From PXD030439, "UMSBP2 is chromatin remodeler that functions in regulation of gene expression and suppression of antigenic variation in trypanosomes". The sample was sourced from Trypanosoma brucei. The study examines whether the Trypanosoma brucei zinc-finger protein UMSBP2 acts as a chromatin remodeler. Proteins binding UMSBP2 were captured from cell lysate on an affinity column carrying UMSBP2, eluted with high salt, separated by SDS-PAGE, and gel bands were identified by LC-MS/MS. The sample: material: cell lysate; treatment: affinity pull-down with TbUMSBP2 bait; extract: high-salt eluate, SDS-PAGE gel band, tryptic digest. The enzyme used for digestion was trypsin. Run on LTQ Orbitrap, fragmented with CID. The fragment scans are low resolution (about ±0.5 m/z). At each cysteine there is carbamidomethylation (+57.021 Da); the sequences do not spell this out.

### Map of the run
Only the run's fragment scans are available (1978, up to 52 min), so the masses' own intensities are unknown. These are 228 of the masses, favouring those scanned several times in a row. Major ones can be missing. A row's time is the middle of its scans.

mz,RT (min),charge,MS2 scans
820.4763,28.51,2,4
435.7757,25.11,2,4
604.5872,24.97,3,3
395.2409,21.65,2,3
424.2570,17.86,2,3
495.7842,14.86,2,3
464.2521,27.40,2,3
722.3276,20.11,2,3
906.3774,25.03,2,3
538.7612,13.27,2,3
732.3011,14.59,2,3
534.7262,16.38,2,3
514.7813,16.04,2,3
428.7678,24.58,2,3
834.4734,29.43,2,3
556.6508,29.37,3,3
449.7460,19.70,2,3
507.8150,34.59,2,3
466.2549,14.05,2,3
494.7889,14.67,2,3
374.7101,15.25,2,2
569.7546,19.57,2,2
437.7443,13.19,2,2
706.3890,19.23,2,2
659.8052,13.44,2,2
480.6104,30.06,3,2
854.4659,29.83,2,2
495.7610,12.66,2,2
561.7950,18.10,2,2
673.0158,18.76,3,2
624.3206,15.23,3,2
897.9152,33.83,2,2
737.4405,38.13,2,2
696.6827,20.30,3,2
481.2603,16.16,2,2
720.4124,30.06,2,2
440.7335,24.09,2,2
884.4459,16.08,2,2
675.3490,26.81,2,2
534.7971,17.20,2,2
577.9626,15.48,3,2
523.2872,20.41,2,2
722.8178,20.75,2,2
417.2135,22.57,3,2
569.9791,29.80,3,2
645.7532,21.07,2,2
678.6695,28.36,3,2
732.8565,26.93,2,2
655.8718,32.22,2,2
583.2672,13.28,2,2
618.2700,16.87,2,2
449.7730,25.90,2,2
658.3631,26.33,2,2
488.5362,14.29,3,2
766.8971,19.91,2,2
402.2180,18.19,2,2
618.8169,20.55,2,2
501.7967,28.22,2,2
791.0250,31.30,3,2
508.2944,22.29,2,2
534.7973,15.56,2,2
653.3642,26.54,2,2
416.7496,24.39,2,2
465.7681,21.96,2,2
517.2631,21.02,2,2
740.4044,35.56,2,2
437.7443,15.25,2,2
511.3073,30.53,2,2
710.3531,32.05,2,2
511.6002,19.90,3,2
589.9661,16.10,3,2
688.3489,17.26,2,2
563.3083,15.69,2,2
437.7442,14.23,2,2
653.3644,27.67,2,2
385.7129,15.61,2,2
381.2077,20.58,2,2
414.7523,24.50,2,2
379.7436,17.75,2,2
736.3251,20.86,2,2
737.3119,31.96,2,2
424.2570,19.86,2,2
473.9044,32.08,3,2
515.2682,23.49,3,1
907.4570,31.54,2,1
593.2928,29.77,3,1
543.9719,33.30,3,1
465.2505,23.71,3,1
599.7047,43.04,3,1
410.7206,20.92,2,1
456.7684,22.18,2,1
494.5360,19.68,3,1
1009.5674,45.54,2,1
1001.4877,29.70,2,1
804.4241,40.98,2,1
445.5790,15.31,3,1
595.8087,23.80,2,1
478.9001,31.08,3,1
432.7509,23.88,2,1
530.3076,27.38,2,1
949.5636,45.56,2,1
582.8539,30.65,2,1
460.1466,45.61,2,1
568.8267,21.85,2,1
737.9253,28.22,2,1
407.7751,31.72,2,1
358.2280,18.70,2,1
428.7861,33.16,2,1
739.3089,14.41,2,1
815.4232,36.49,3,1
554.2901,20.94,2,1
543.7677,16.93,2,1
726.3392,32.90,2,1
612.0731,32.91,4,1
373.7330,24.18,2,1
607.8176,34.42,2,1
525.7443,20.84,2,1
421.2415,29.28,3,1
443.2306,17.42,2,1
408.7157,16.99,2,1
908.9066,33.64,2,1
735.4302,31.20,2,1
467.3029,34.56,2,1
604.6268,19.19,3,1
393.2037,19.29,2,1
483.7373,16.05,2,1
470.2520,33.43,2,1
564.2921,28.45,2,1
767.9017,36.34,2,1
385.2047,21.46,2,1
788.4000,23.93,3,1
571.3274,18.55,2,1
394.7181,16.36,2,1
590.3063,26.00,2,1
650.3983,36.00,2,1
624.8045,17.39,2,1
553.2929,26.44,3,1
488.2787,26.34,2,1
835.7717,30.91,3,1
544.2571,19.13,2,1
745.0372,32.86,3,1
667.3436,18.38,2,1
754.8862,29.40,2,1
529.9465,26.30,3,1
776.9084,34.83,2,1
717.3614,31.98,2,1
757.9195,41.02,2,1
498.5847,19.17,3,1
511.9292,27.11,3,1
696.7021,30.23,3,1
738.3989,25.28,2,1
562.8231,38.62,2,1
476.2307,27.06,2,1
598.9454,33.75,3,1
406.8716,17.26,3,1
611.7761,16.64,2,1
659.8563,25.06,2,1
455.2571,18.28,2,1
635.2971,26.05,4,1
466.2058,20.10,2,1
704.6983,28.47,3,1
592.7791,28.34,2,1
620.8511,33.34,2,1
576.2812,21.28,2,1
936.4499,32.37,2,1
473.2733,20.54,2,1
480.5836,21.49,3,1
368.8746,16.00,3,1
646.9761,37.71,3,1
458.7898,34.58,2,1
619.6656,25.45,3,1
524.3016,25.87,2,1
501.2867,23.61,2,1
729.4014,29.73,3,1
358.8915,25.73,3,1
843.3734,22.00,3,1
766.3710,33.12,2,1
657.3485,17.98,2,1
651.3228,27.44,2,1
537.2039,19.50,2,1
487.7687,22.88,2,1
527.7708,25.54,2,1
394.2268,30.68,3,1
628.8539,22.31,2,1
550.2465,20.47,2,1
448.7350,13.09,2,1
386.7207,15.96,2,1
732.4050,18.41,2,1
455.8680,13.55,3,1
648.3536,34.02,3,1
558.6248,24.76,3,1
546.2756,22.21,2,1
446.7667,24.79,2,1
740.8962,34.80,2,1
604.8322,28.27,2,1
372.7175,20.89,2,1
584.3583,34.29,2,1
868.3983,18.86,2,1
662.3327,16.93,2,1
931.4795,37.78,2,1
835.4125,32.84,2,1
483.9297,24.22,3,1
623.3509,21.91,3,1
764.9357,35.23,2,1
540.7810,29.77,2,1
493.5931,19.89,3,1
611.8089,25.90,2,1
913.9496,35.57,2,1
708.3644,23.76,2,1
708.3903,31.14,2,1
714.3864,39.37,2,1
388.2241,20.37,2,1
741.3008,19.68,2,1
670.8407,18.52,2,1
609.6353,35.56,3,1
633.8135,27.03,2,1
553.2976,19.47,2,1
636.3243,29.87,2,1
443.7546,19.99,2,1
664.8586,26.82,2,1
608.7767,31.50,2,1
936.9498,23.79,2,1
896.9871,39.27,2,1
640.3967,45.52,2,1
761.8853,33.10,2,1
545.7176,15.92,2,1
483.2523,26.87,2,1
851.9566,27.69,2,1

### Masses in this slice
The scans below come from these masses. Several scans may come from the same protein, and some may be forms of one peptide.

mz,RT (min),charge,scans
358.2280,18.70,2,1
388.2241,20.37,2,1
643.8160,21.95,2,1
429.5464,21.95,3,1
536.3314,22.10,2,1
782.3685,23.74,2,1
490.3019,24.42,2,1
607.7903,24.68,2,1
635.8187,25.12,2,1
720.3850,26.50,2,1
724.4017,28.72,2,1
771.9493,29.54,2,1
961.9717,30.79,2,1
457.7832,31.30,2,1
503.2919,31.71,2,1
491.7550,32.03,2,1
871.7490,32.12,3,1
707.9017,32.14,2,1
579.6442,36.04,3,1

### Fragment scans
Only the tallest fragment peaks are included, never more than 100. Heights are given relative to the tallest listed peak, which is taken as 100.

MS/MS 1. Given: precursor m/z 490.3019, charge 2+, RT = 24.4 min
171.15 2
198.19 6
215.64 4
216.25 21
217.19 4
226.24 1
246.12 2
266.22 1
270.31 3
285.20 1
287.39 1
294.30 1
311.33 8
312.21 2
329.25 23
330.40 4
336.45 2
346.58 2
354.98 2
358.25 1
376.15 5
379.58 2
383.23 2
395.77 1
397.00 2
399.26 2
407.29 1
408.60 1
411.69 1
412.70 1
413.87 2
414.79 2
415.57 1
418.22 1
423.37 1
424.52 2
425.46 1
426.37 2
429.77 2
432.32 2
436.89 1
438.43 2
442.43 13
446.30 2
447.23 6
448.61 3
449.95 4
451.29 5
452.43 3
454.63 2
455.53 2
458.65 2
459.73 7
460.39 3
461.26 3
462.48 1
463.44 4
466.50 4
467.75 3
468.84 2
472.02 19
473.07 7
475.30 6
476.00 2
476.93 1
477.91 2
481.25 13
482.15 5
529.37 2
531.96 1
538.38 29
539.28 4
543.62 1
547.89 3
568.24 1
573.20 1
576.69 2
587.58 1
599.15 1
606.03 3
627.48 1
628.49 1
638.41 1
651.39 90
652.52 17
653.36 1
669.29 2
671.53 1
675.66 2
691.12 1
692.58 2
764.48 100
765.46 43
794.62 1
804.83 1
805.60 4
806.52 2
What each peak is: b2-H2O at 198.19 | b2 at 216.25 | b3-H2O at 311.33 | b3 at 329.25 | b4 at 442.43 | y3 at 451.29 | precursor-H2O++ at 481.25 | y4 at 538.38 | y4 isotope at 539.28 | y5 at 651.39 | y5 isotope at 652.52 | y6 at 764.48 | y6 isotope at 765.46 | b7 at 805.60 | b7 isotope at 806.52
Candidate sequences:
* SKIISYIR, 0.95
Protein: Lysine--tRNA ligase (Tb08.29O9.340, Q580G3)

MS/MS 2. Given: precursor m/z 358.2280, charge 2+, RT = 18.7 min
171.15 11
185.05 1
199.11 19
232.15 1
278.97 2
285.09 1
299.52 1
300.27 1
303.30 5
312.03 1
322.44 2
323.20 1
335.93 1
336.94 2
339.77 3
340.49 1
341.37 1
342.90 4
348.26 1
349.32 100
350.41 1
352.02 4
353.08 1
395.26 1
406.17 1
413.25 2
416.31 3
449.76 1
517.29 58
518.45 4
What each peak is: a2 at 171.15 | b2 at 199.11 | y3 at 303.30 | precursor-H2O++ at 349.32 | b4 at 413.25 | y4 at 416.31 | y5 at 517.29 | y5 isotope at 518.45
Candidate sequences:
* VVTIAGR, 0.95
Protein: Lysine--tRNA ligase (Tb08.29O9.340, Q580G3)

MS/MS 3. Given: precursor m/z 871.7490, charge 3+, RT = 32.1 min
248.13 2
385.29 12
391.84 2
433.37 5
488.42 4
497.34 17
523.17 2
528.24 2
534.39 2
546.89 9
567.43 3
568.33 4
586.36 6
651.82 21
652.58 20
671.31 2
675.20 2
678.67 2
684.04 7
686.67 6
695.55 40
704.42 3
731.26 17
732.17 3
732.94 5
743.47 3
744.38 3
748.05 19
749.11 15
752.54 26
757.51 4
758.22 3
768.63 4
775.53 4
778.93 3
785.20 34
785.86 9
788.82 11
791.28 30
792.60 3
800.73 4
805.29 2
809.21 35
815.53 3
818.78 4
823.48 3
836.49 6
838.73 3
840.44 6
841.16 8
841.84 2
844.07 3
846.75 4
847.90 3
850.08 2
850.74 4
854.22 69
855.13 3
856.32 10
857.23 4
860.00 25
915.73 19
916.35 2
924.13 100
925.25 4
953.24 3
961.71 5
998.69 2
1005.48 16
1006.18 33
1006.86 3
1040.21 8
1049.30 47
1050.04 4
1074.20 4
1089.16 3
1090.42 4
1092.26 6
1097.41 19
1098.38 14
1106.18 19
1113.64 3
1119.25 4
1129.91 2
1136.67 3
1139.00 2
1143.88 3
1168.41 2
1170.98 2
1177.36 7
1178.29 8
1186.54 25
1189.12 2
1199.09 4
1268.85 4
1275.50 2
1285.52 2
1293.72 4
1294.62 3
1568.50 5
What each peak is: b3-H2O at 385.29 | y7++ at 497.34 | y8++ at 546.89 | y10++ at 651.82 | y11++ at 695.55 | y12++ or b13-H2O++ at 752.54 | y19-H2O+++ at 785.20 | y19+++ at 791.28 | y13++ at 809.21 | y15++ at 924.13 | y16++ at 1005.48 | y17-H2O++ at 1040.21 | y17++ at 1049.30 | y18-H2O++ or y18-NH3++ at 1097.41 | y18++ at 1106.18 | y19++ at 1186.54
Candidate sequences:
* EICNSYTELNSPLVQREEFER, 0.99
Protein: Lysine--tRNA ligase (Tb08.29O9.340, Q580G3)

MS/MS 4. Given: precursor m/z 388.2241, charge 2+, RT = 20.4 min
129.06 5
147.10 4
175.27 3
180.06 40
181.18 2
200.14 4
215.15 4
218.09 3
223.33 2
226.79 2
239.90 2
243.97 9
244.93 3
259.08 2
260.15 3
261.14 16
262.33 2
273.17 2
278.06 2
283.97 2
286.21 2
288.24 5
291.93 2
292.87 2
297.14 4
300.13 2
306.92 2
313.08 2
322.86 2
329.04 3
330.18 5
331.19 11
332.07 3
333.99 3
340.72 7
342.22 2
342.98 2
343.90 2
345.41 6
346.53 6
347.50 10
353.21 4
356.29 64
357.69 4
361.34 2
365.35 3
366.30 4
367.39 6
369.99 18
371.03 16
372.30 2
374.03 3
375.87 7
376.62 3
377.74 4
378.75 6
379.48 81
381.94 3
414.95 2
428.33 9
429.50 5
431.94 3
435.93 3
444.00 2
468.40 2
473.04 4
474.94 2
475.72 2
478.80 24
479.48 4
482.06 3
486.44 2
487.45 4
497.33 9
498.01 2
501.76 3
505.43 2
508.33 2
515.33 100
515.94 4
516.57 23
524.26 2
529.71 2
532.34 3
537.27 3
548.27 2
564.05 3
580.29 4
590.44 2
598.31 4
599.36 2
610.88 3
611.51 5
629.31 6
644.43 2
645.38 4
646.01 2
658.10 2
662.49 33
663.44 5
What each peak is: y1 at 147.10 | y2-H2O at 200.14 | y2 at 218.09 | b2 at 261.14 | b3-H2O at 330.18 | y3 at 331.19 | precursor-H2O++ at 379.48 | y4 at 428.33 | y5-H2O at 497.33 | y5 at 515.33 | b6 at 629.31 | y6-NH3 at 645.38 | y6 at 662.49 | y6 isotope at 663.44
Candidate sequences:
* IM(ox)SPLAK, 0.99
Protein: Lysine--tRNA ligase (Tb08.29O9.340, Q580G3)

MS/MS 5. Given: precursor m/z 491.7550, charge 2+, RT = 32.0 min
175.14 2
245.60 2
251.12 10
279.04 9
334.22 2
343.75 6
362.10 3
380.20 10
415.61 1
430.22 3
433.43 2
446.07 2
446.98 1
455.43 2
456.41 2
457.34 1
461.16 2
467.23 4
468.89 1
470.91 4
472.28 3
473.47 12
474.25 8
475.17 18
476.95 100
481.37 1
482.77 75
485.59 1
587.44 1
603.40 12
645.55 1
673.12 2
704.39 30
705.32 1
What each peak is: y1 at 175.14 | a2 at 251.12 | b2 at 279.04 | y6-H2O++ at 343.75 | b3-H2O at 362.10 | b3 at 380.20 | y4-H2O at 472.28 | b4-H2O at 475.17 | precursor-H2O++ at 482.77 | y5 at 603.40 | y6 at 704.39 | y6 isotope at 705.32
Candidate sequences:
* DYTLPAFR, 0.75
* other, 0.25
Protein: Lysine--tRNA ligase (Tb08.29O9.340, Q580G3), if the peptide is right

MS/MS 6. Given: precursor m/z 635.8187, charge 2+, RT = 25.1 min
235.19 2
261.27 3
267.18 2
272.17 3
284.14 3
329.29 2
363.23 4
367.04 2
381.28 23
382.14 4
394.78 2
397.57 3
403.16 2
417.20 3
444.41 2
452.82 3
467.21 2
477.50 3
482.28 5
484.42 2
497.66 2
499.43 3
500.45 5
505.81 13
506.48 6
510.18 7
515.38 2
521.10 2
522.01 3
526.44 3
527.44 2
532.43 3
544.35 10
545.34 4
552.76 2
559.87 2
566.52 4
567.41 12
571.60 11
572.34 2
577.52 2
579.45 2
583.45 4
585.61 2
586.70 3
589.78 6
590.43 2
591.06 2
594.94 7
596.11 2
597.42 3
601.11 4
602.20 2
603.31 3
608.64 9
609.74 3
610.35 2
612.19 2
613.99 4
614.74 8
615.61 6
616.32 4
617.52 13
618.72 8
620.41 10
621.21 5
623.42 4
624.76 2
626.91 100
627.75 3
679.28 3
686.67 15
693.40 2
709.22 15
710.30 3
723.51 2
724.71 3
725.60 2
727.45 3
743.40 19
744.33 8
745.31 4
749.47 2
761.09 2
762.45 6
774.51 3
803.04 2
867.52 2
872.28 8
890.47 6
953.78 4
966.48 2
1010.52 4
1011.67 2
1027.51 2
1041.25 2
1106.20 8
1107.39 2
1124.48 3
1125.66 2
What each peak is: b2 at 261.27 | y2 at 284.14 | y3-H2O at 363.23 | y3 at 381.28 | y3 isotope at 382.14 | y10++ at 505.81 | y4 at 544.35 | y4 isotope at 545.34 | b6-H2O at 567.41 | y11++ at 571.60 | y5-H2O at 597.42 | precursor-H2O++ at 626.91 | b8 at 727.45 | y7 at 743.40 | y7 isotope at 744.33 | b9 at 890.47 | y10 at 1010.52 | y10 isotope at 1011.67 | b11 at 1124.48
Candidate sequences:
* EMGPLGAAYPHK, 0.99
Protein: Lysine--tRNA ligase (Tb08.29O9.340, Q580G3)

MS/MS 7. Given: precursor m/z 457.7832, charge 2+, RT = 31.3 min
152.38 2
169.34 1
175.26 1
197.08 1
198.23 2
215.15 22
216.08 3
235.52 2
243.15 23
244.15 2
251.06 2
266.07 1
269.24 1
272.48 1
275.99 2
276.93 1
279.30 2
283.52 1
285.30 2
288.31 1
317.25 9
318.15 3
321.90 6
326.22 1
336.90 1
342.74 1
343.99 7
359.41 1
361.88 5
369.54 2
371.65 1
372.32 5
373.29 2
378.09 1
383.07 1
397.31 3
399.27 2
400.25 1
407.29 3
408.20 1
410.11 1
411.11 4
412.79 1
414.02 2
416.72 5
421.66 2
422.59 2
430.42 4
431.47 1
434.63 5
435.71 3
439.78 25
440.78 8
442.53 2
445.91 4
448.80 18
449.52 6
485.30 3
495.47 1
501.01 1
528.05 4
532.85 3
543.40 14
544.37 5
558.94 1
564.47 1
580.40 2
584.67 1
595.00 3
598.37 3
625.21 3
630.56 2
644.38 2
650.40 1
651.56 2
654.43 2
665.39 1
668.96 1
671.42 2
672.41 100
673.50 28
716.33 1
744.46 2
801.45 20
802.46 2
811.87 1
What each peak is: a2 at 215.15 | b2 at 243.15 | y3 at 317.25 | b3 at 372.32 | y4 at 430.42 | y4 isotope at 431.47 | precursor-H2O++ at 448.80 | b4 at 485.30 | y5 at 543.40 | y5 isotope at 544.37 | b5 at 598.37 | y6 at 672.41 | y6 isotope at 673.50 | y7 at 801.45 | y7 isotope at 802.46
Candidate sequences:
* LEEILGLK, 0.95
Protein: Lysine--tRNA ligase (Tb08.29O9.340, Q580G3)

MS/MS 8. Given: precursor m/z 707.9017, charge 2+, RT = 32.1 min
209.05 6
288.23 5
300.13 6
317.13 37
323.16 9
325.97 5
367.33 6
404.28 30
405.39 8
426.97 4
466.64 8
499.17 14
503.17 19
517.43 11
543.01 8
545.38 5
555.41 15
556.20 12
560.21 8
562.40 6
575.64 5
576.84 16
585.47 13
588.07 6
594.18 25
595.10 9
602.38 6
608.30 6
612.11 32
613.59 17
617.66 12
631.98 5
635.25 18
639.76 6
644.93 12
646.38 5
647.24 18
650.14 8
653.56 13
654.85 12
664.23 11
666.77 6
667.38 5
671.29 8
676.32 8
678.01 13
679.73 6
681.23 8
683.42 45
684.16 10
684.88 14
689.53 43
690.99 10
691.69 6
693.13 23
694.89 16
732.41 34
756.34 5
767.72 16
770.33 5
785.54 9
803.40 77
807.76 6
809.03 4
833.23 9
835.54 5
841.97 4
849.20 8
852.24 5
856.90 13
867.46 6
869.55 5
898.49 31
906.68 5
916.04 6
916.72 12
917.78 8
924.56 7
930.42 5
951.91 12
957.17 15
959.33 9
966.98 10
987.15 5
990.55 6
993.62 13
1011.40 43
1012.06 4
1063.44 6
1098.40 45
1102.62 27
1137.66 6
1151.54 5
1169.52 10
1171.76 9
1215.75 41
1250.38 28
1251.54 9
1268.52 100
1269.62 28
What each peak is: y3-NH3 at 300.13 | y3 at 317.13 | y4 at 404.28 | y4 isotope at 405.39 | b5 at 499.17 | y5 at 517.43 | b6-H2O at 594.18 | b6-H2O isotope at 595.10 | y12++ at 608.30 | b6 at 612.11 | b7 at 683.42 | y7 at 732.41 | b8 at 770.33 | y8 at 803.40 | b9 at 898.49 | y9 at 916.72 | y9 isotope at 917.78 | b10-H2O at 993.62 | b10 at 1011.40 | b11 at 1098.40 | y11 at 1102.62 | b12-H2O at 1151.54 | b12 at 1169.52 | y12 at 1215.75 | b13 at 1268.52 | b13 isotope at 1269.62
Candidate sequences:
* AQIDALASQISAVK, 0.99
Protein: Lysine--tRNA ligase (Tb08.29O9.340, Q580G3)

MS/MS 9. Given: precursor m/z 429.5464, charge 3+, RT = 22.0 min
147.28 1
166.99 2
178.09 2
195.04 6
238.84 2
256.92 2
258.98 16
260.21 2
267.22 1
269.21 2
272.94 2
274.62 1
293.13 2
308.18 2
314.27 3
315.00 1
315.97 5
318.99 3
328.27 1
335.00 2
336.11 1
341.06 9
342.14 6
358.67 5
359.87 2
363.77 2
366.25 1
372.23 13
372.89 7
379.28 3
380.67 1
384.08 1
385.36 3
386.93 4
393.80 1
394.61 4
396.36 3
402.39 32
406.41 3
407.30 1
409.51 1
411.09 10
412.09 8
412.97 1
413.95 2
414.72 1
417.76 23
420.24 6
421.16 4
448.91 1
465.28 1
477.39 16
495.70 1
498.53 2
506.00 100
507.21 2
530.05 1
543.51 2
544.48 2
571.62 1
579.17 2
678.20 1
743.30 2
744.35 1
What each peak is: b2-H2O at 258.98 | y7++ or b8++ at 372.23 | y9++ at 477.39 | y10++ at 506.00
Candidate sequences:
* EM(ox)GPLGAAYPHK, 0.99
Protein: Lysine--tRNA ligase (Tb08.29O9.340, Q580G3)

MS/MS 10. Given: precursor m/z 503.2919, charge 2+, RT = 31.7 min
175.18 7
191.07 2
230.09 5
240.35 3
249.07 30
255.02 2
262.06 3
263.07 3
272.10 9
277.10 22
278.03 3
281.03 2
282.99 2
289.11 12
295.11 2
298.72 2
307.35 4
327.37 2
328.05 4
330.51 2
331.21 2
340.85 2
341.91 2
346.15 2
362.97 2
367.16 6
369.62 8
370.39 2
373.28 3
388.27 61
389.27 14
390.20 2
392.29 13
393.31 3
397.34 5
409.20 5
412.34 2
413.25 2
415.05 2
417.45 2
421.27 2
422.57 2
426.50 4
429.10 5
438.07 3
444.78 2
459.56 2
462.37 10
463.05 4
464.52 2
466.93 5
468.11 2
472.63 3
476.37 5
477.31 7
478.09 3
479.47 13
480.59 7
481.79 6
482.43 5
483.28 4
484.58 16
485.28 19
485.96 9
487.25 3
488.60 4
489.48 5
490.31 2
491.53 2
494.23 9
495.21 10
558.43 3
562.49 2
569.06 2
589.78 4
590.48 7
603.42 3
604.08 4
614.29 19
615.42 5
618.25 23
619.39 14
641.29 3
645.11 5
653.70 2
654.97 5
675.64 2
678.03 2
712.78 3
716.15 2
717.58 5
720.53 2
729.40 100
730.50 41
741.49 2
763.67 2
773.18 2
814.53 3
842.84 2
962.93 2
What each peak is: y1 at 175.18 | a2 at 249.07 | y2-NH3 at 272.10 | b2 at 277.10 | y2 at 289.11 | y3 at 388.27 | y3 isotope at 389.27 | b3 at 392.29 | b3 isotope at 393.31 | b4-H2O at 487.25 | precursor-H2O++ at 494.23 | precursor-NH3++ at 495.21 | y5 at 614.29 | y5 isotope at 615.42 | b5 at 618.25 | y6 at 729.40 | y6 isotope at 730.50
Candidate sequences:
* YLDLIVNR, 0.95
Protein: Lysine--tRNA ligase (Tb08.29O9.340, Q580G3)

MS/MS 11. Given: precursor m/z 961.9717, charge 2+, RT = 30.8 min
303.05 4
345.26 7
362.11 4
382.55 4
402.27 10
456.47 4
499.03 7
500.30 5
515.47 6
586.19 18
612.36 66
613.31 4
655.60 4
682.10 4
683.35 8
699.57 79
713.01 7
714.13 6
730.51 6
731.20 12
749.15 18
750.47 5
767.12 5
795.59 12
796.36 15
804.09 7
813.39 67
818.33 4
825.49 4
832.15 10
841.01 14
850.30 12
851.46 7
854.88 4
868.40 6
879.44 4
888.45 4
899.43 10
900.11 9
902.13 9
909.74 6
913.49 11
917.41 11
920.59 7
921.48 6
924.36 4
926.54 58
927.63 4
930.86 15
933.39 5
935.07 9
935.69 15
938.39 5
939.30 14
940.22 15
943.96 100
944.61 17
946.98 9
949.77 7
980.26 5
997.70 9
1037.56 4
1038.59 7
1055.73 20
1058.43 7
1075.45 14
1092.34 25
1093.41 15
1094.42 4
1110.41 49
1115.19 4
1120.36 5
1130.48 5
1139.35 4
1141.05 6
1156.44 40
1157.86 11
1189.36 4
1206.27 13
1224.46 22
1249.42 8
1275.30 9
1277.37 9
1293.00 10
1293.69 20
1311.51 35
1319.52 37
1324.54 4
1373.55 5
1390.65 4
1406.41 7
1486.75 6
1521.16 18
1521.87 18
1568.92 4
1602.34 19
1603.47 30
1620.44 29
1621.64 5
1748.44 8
What each peak is: y2 at 303.05 | y3 at 402.27 | b4-H2O at 499.03 | b4-NH3 at 500.30 | y4 at 515.47 | b5-H2O at 586.19 | y5 at 612.36 | y5 isotope at 613.31 | y6 at 699.57 | b6-H2O at 749.15 | b6 at 767.12 | y7-NH3 at 796.36 | y7 at 813.39 | y14++ at 841.01 | b7-H2O at 850.30 | b7 at 868.40 | y8 at 926.54 | y8 isotope at 927.63 | b8-NH3 at 980.26 | y9-H2O at 1037.56 | y9-NH3 at 1038.59 | y9 at 1055.73 | b9-H2O at 1092.34 | b9 at 1110.41 | y10 at 1156.44 | b10 at 1224.46 | b11 at 1311.51 | y11 at 1319.52 | b12-H2O at 1390.65 | b13 at 1521.87
Candidate sequences:
* EICNSYTELNSPLVQR, 0.99
Protein: Lysine--tRNA ligase (Tb08.29O9.340, Q580G3)

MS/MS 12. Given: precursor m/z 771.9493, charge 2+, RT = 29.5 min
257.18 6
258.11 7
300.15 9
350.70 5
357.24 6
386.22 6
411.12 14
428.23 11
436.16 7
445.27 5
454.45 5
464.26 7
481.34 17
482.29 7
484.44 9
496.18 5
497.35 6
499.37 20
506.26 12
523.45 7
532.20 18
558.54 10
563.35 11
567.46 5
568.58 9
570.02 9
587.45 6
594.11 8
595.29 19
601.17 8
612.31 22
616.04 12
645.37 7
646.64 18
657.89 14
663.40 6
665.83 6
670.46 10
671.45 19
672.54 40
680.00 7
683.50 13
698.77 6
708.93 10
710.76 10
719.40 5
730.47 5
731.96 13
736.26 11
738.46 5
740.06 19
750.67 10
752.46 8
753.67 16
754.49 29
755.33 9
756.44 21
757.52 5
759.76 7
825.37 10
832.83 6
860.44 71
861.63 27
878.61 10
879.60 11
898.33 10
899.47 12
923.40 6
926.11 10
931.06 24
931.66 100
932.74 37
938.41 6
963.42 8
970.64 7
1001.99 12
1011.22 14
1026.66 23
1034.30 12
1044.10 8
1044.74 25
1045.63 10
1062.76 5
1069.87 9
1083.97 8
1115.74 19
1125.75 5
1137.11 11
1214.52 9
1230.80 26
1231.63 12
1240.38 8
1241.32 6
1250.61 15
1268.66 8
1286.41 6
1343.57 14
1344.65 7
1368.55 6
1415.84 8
Compared with scan 8, the neutral mass is about 128.10 Da heavier. Recurring here: that scan's b5, b6, b7, b9 and b13. Shifted by that mass: scan 8's y3 to 445.27 (y4 here), y4 to 532.20 (y5 here), y5 to 645.37 (y6 here), y7 to 860.44 (y8 here), y8 to 931.66 (y9 here).
What each peak is: y2-H2O at 257.18 | y2-NH3 at 258.11 | y3-NH3 at 357.24 | b4-NH3 at 411.12 | b4 at 428.23 | y4 at 445.27 | b5-H2O at 481.34 | b5 at 499.37 | y5 at 532.20 | y11++ at 558.54 | b6-NH3 at 595.29 | b6 at 612.31 | y12++ at 616.04 | y6 at 645.37 | y13++ at 672.54 | b7 at 683.50 | b8-H2O at 752.46 | y7-NH3 at 756.44 | y7-NH3 isotope at 757.52 | y8 at 860.44 | y8 isotope at 861.63 | b9 at 898.33 | y9 at 931.66 | y9 isotope at 932.74 | y10-H2O at 1026.66 | y10 at 1044.74 | y10 isotope at 1045.63 | y11 at 1115.74 | y12 at 1230.80 | y12 isotope at 1231.63 | b13-H2O at 1250.61 | b13 at 1268.66
Candidate sequences:
* AQIDALASQISAVKK, 0.99
Protein: Lysine--tRNA ligase (Tb08.29O9.340, Q580G3)

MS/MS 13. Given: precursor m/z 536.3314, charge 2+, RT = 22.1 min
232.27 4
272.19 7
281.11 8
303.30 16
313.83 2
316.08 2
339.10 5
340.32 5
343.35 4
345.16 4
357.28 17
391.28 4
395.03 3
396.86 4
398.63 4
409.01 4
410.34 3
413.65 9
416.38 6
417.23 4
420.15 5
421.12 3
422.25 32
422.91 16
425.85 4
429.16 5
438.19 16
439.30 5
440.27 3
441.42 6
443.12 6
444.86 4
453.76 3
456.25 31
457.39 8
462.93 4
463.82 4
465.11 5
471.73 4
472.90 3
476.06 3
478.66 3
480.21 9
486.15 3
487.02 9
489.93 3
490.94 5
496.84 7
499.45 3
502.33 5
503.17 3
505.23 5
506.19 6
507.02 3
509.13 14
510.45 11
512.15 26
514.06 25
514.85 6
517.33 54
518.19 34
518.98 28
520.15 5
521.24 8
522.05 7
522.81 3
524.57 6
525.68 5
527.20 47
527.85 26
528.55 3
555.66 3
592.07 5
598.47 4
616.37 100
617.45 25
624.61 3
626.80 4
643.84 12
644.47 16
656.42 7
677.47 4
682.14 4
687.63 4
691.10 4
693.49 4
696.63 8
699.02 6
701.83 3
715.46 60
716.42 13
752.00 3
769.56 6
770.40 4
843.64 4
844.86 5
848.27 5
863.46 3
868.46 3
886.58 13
Against scan 2, this peptide measures about 356.21 Da heavier. The peaks in common include that scan's y3, y4 and y5. Moved by the same mass: that scan's b4 to 769.56 (b7 here).
What each peak is: y3 at 303.30 | b3 at 357.28 | y4 at 416.38 | y8++ at 422.25 | b4-H2O at 438.19 | b4 at 456.25 | b4 isotope at 457.39 | y5 at 517.33 | precursor-H2O++ at 527.20 | y6 at 616.37 | y6 isotope at 617.45 | b6 at 656.42 | y7 at 715.46 | y7 isotope at 716.42 | b7 at 769.56 | b7 isotope at 770.40 | y8 at 843.64
Candidate sequences:
* LDKVVTIAGR, 0.99
Protein: Lysine--tRNA ligase (Tb08.29O9.340, Q580G3)

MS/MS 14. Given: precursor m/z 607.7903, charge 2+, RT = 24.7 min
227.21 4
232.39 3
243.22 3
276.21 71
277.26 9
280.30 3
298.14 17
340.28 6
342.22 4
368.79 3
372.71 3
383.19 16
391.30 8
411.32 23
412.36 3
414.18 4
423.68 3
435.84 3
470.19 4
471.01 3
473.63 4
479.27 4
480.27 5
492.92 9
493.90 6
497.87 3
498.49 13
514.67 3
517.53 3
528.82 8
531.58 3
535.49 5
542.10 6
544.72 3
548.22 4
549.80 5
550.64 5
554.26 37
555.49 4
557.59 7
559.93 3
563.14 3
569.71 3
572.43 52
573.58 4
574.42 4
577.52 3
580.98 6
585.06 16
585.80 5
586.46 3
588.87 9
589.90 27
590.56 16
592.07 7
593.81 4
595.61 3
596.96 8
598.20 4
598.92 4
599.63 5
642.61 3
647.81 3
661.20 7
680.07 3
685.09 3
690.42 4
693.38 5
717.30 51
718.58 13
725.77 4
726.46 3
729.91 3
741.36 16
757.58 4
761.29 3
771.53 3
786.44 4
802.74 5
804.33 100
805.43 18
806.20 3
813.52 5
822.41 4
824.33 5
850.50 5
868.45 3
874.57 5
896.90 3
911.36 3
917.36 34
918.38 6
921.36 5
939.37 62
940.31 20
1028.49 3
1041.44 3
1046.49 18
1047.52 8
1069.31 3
What each peak is: y2 at 276.21 | b3 at 298.14 | a4 at 383.19 | y3 at 391.30 | b4 at 411.32 | b4 isotope at 412.36 | b5-H2O at 480.27 | y4 at 554.26 | y9++ at 572.43 | y5 at 717.30 | y6-H2O at 786.44 | y6 at 804.33 | y6 isotope at 805.43 | b7 at 824.33 | y7 at 917.36 | y7 isotope at 918.38 | b8-H2O at 921.36 | b8 at 939.37 | b8 isotope at 940.31 | y8-H2O at 1028.49 | y8 at 1046.49 | y8 isotope at 1047.52
Candidate sequences:
* APEISYYDTR, 0.99
Protein: Lysine--tRNA ligase (Tb08.29O9.340, Q580G3)

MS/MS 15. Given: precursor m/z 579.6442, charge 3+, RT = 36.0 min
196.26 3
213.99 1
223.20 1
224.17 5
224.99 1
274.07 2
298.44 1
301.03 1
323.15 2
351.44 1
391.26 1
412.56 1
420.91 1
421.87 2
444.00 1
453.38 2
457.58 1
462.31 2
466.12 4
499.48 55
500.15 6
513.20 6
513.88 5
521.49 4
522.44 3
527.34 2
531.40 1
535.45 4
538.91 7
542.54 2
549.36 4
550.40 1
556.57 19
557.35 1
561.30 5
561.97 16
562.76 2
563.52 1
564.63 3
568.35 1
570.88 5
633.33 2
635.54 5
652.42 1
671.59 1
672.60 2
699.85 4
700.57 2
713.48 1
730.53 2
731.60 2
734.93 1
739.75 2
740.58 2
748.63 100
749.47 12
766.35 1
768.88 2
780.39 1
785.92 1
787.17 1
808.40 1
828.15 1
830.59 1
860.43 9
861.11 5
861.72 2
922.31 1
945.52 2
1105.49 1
What each peak is: y3++ at 196.26 | b2-H2O at 224.17 | y12+++ at 499.48 | y8++ at 535.45 | b9++ at 538.91 | b5-H2O at 549.36 | b5-H2O isotope at 550.40 | y10++ at 635.54 | y11++ at 699.85 | y12++ at 748.63
Candidate sequences:
* QLPEVTFNFNRPFK, 0.99
Protein: Lysine--tRNA ligase (Tb08.29O9.340, Q580G3)

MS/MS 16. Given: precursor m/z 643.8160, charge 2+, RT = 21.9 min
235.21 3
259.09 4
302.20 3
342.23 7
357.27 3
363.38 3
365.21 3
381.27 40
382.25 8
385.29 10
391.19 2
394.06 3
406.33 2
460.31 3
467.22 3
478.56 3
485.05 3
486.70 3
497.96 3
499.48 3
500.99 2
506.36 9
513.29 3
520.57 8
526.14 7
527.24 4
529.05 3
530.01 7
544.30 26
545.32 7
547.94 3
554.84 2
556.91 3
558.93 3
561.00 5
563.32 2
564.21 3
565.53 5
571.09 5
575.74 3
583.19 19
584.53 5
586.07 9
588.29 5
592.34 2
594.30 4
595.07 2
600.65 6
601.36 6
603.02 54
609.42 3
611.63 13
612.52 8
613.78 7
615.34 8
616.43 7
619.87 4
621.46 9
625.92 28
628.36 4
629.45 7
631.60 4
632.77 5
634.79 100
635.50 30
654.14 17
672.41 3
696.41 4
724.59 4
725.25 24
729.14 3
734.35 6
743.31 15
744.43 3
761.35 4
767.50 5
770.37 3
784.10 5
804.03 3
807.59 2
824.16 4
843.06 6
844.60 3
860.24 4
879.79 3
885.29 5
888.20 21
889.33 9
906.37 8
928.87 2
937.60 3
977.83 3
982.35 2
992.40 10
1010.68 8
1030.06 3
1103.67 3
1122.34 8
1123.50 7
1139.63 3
Against scan 6, this peptide measures about 15.99 Da heavier. Recurring here: scan 6's y3 and y10. Moved by the same mass: that scan's b9 to 906.37.
What each peak is: b2-H2O at 259.09 | y3 at 381.27 | y3 isotope at 382.25 | b5 or y4 at 544.30 | b6-H2O at 583.19 | b6 at 601.36 | y5 at 615.34 | precursor-H2O++ at 634.79 | b7 at 672.41 | b8-H2O at 725.25 | b8 or y7 at 743.31 | b9 at 906.37 | y10 at 1010.68
Candidate sequences:
* EM(ox)GPLGAAYPHK, 0.99
Protein: Lysine--tRNA ligase (Tb08.29O9.340, Q580G3)

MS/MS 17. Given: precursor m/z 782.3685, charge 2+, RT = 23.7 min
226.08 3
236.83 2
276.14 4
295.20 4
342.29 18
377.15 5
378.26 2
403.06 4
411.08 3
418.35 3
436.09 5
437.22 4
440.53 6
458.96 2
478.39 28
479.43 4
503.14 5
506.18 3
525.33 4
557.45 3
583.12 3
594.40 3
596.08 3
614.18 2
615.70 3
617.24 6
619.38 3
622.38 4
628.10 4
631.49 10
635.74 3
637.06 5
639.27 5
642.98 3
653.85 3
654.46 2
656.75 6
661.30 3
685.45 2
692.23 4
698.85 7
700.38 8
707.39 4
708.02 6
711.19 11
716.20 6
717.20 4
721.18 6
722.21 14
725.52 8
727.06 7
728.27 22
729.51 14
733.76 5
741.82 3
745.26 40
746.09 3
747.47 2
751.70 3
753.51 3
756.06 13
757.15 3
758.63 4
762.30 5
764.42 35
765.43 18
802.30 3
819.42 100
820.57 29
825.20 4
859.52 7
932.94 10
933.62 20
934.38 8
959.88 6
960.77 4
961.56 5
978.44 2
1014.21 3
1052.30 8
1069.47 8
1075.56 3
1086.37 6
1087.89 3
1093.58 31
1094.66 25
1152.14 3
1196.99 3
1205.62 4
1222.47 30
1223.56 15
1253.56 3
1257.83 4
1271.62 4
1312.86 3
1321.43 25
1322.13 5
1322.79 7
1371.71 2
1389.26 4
What each peak is: b2-NH3 at 226.08 | y2 at 276.14 | b3 at 342.29 | y3 at 377.15 | y4 at 478.39 | y4 isotope at 479.43 | b5-NH3 at 614.18 | b5 at 631.49 | y6 at 722.21 | y12++ at 725.52 | b6-NH3 at 728.27 | b6 at 745.26 | b6 isotope at 746.09 | y7 at 819.42 | y7 isotope at 820.57 | y8 at 933.62 | b9-NH3 at 1069.47 | y9-H2O at 1075.56 | b9 at 1086.37 | y9 at 1093.58 | y9 isotope at 1094.66 | y10-NH3 at 1205.62 | y10 at 1222.47 | y10 isotope at 1223.56 | b11-NH3 at 1271.62 | y11 at 1321.43 | b12-H2O at 1371.71
Candidate sequences:
* NQVECNPPFTTTR, 0.99
Protein: Lysine--tRNA ligase (Tb08.29O9.340, Q580G3)

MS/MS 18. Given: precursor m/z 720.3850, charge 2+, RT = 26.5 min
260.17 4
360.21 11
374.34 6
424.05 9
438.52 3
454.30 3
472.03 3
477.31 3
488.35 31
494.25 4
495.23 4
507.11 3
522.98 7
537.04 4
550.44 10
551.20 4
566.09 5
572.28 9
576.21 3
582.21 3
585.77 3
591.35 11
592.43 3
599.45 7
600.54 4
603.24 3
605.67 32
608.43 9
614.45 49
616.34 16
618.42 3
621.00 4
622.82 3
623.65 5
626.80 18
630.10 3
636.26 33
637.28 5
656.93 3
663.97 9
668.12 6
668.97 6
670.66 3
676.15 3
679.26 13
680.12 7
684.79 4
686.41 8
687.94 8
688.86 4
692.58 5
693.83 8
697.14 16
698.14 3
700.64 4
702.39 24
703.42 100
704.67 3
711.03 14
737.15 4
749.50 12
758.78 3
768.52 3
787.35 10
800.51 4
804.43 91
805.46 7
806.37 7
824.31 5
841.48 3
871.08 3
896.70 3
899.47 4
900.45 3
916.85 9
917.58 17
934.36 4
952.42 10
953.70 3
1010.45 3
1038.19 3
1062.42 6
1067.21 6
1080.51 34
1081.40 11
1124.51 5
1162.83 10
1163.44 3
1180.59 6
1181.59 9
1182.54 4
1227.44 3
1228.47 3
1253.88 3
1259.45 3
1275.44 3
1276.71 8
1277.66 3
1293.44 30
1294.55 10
What each peak is: y2 at 260.17 | b3 at 360.21 | y3 at 374.34 | y4 at 488.35 | a4 at 495.23 | a5 at 608.43 | y10++ at 614.45 | y5 at 616.34 | b5-H2O at 618.42 | b5 at 636.26 | b5 isotope at 637.28 | y11++ at 663.97 | y6-NH3 at 686.41 | y6 at 703.42 | y7-NH3 at 787.35 | y7 at 804.43 | y7 isotope at 805.46 | b7-H2O at 806.37 | b7 at 824.31 | y8-H2O at 899.47 | y8 at 917.58 | b8 at 952.42 | y9 at 1080.51 | y9 isotope at 1081.40 | b10 at 1180.59 | b11-NH3 at 1276.71 | b11-NH3 isotope at 1277.66 | b11 at 1293.44 | b11 isotope at 1294.55
Candidate sequences:
* LVM(ox)YLTSQNNIK, 0.99
Protein: Lysine--tRNA ligase (Tb08.29O9.340, Q580G3)

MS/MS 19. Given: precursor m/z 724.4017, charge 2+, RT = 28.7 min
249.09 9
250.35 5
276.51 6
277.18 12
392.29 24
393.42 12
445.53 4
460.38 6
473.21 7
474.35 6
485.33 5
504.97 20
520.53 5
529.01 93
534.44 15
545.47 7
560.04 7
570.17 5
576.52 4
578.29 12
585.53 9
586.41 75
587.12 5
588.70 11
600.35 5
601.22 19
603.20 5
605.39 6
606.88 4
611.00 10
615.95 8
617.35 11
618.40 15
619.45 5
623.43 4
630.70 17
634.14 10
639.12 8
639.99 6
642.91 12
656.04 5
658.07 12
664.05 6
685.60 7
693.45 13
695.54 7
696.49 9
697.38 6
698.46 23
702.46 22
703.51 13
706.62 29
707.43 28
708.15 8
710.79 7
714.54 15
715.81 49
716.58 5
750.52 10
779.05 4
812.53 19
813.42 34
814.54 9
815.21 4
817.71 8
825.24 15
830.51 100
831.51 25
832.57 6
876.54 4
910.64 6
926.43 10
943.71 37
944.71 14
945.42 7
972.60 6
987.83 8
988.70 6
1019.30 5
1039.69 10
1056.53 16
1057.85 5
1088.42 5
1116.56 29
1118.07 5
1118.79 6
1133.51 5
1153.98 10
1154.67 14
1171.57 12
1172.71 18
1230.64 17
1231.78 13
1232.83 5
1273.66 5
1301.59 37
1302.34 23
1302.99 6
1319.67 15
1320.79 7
Relative to scan 10, the neutral mass is about 442.22 Da heavier. Recurring here: that scan's b2, b3 and b5. Shifted by that mass: that scan's y1 to 617.35 (y5 here), y3 to 830.51 (y7 here), y5 to 1056.53 (y9 here), y6 to 1171.57 (y10 here).
What each peak is: a2 at 249.09 | b2 at 277.18 | b3 at 392.29 | y9++ at 529.01 | y10++ at 586.41 | b10++ at 615.95 | y5 at 617.35 | b5 at 618.40 | b5 isotope at 619.45 | precursor-H2O++ at 715.81 | y7-H2O at 812.53 | b7-H2O or y7-NH3 at 813.42 | y7 at 830.51 | y8-NH3 at 926.43 | y8 at 943.71 | y8 isotope at 944.71 | y9-NH3 at 1039.69 | y9 at 1056.53 | b9 at 1116.56 | y10-NH3 at 1154.67 | y10 at 1171.57 | b10 at 1230.64 | b10 isotope at 1231.78 | a11 at 1273.66 | b11 at 1301.59
Candidate sequences:
* YLDLIVNRENAK, 0.99
Protein: Lysine--tRNA ligase (Tb08.29O9.340, Q580G3)

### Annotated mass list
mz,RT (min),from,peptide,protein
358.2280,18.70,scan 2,VVTIAGR,Tb08.29O9.340
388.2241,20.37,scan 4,IM(ox)SPLAK,Tb08.29O9.340
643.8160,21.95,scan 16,EM(ox)GPLGAAYPHK,Tb08.29O9.340
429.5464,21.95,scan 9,EM(ox)GPLGAAYPHK,Tb08.29O9.340
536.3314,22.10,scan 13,LDKVVTIAGR,Tb08.29O9.340
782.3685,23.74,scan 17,NQVECNPPFTTTR,Tb08.29O9.340
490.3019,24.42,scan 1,SKIISYIR,Tb08.29O9.340
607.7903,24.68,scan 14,APEISYYDTR,Tb08.29O9.340
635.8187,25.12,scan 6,EMGPLGAAYPHK,Tb08.29O9.340
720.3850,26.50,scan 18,LVM(ox)YLTSQNNIK,Tb08.29O9.340
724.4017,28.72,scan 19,YLDLIVNRENAK,Tb08.29O9.340
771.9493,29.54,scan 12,AQIDALASQISAVKK,Tb08.29O9.340
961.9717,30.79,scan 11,EICNSYTELNSPLVQR,Tb08.29O9.340
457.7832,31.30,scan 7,LEEILGLK,Tb08.29O9.340
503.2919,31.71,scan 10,YLDLIVNR,Tb08.29O9.340
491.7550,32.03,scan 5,DYTLPAFR (uncertain),"Tb08.29O9.340, if the peptide is right"
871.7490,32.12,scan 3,EICNSYTELNSPLVQREEFER,Tb08.29O9.340
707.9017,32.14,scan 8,AQIDALASQISAVK,Tb08.29O9.340
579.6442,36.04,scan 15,QLPEVTFNFNRPFK,Tb08.29O9.340

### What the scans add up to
- Scans 1, 2, 3, 4, 6, 7, 8, 9, 10, 11, 12, 13, 14, 15, 16, 17, 18 and 19: 16 peptides of Lysine--tRNA ligase (Tb08.29O9.340, Q580G3). These scans cover residues 9-23, 58-67, 73-84, 109-118, 217-228, 234-241, 368-381, 389-396, 417-429, 455-461, 481-501 and 541-552 of its 584 residues. Scan 5 may belong here too.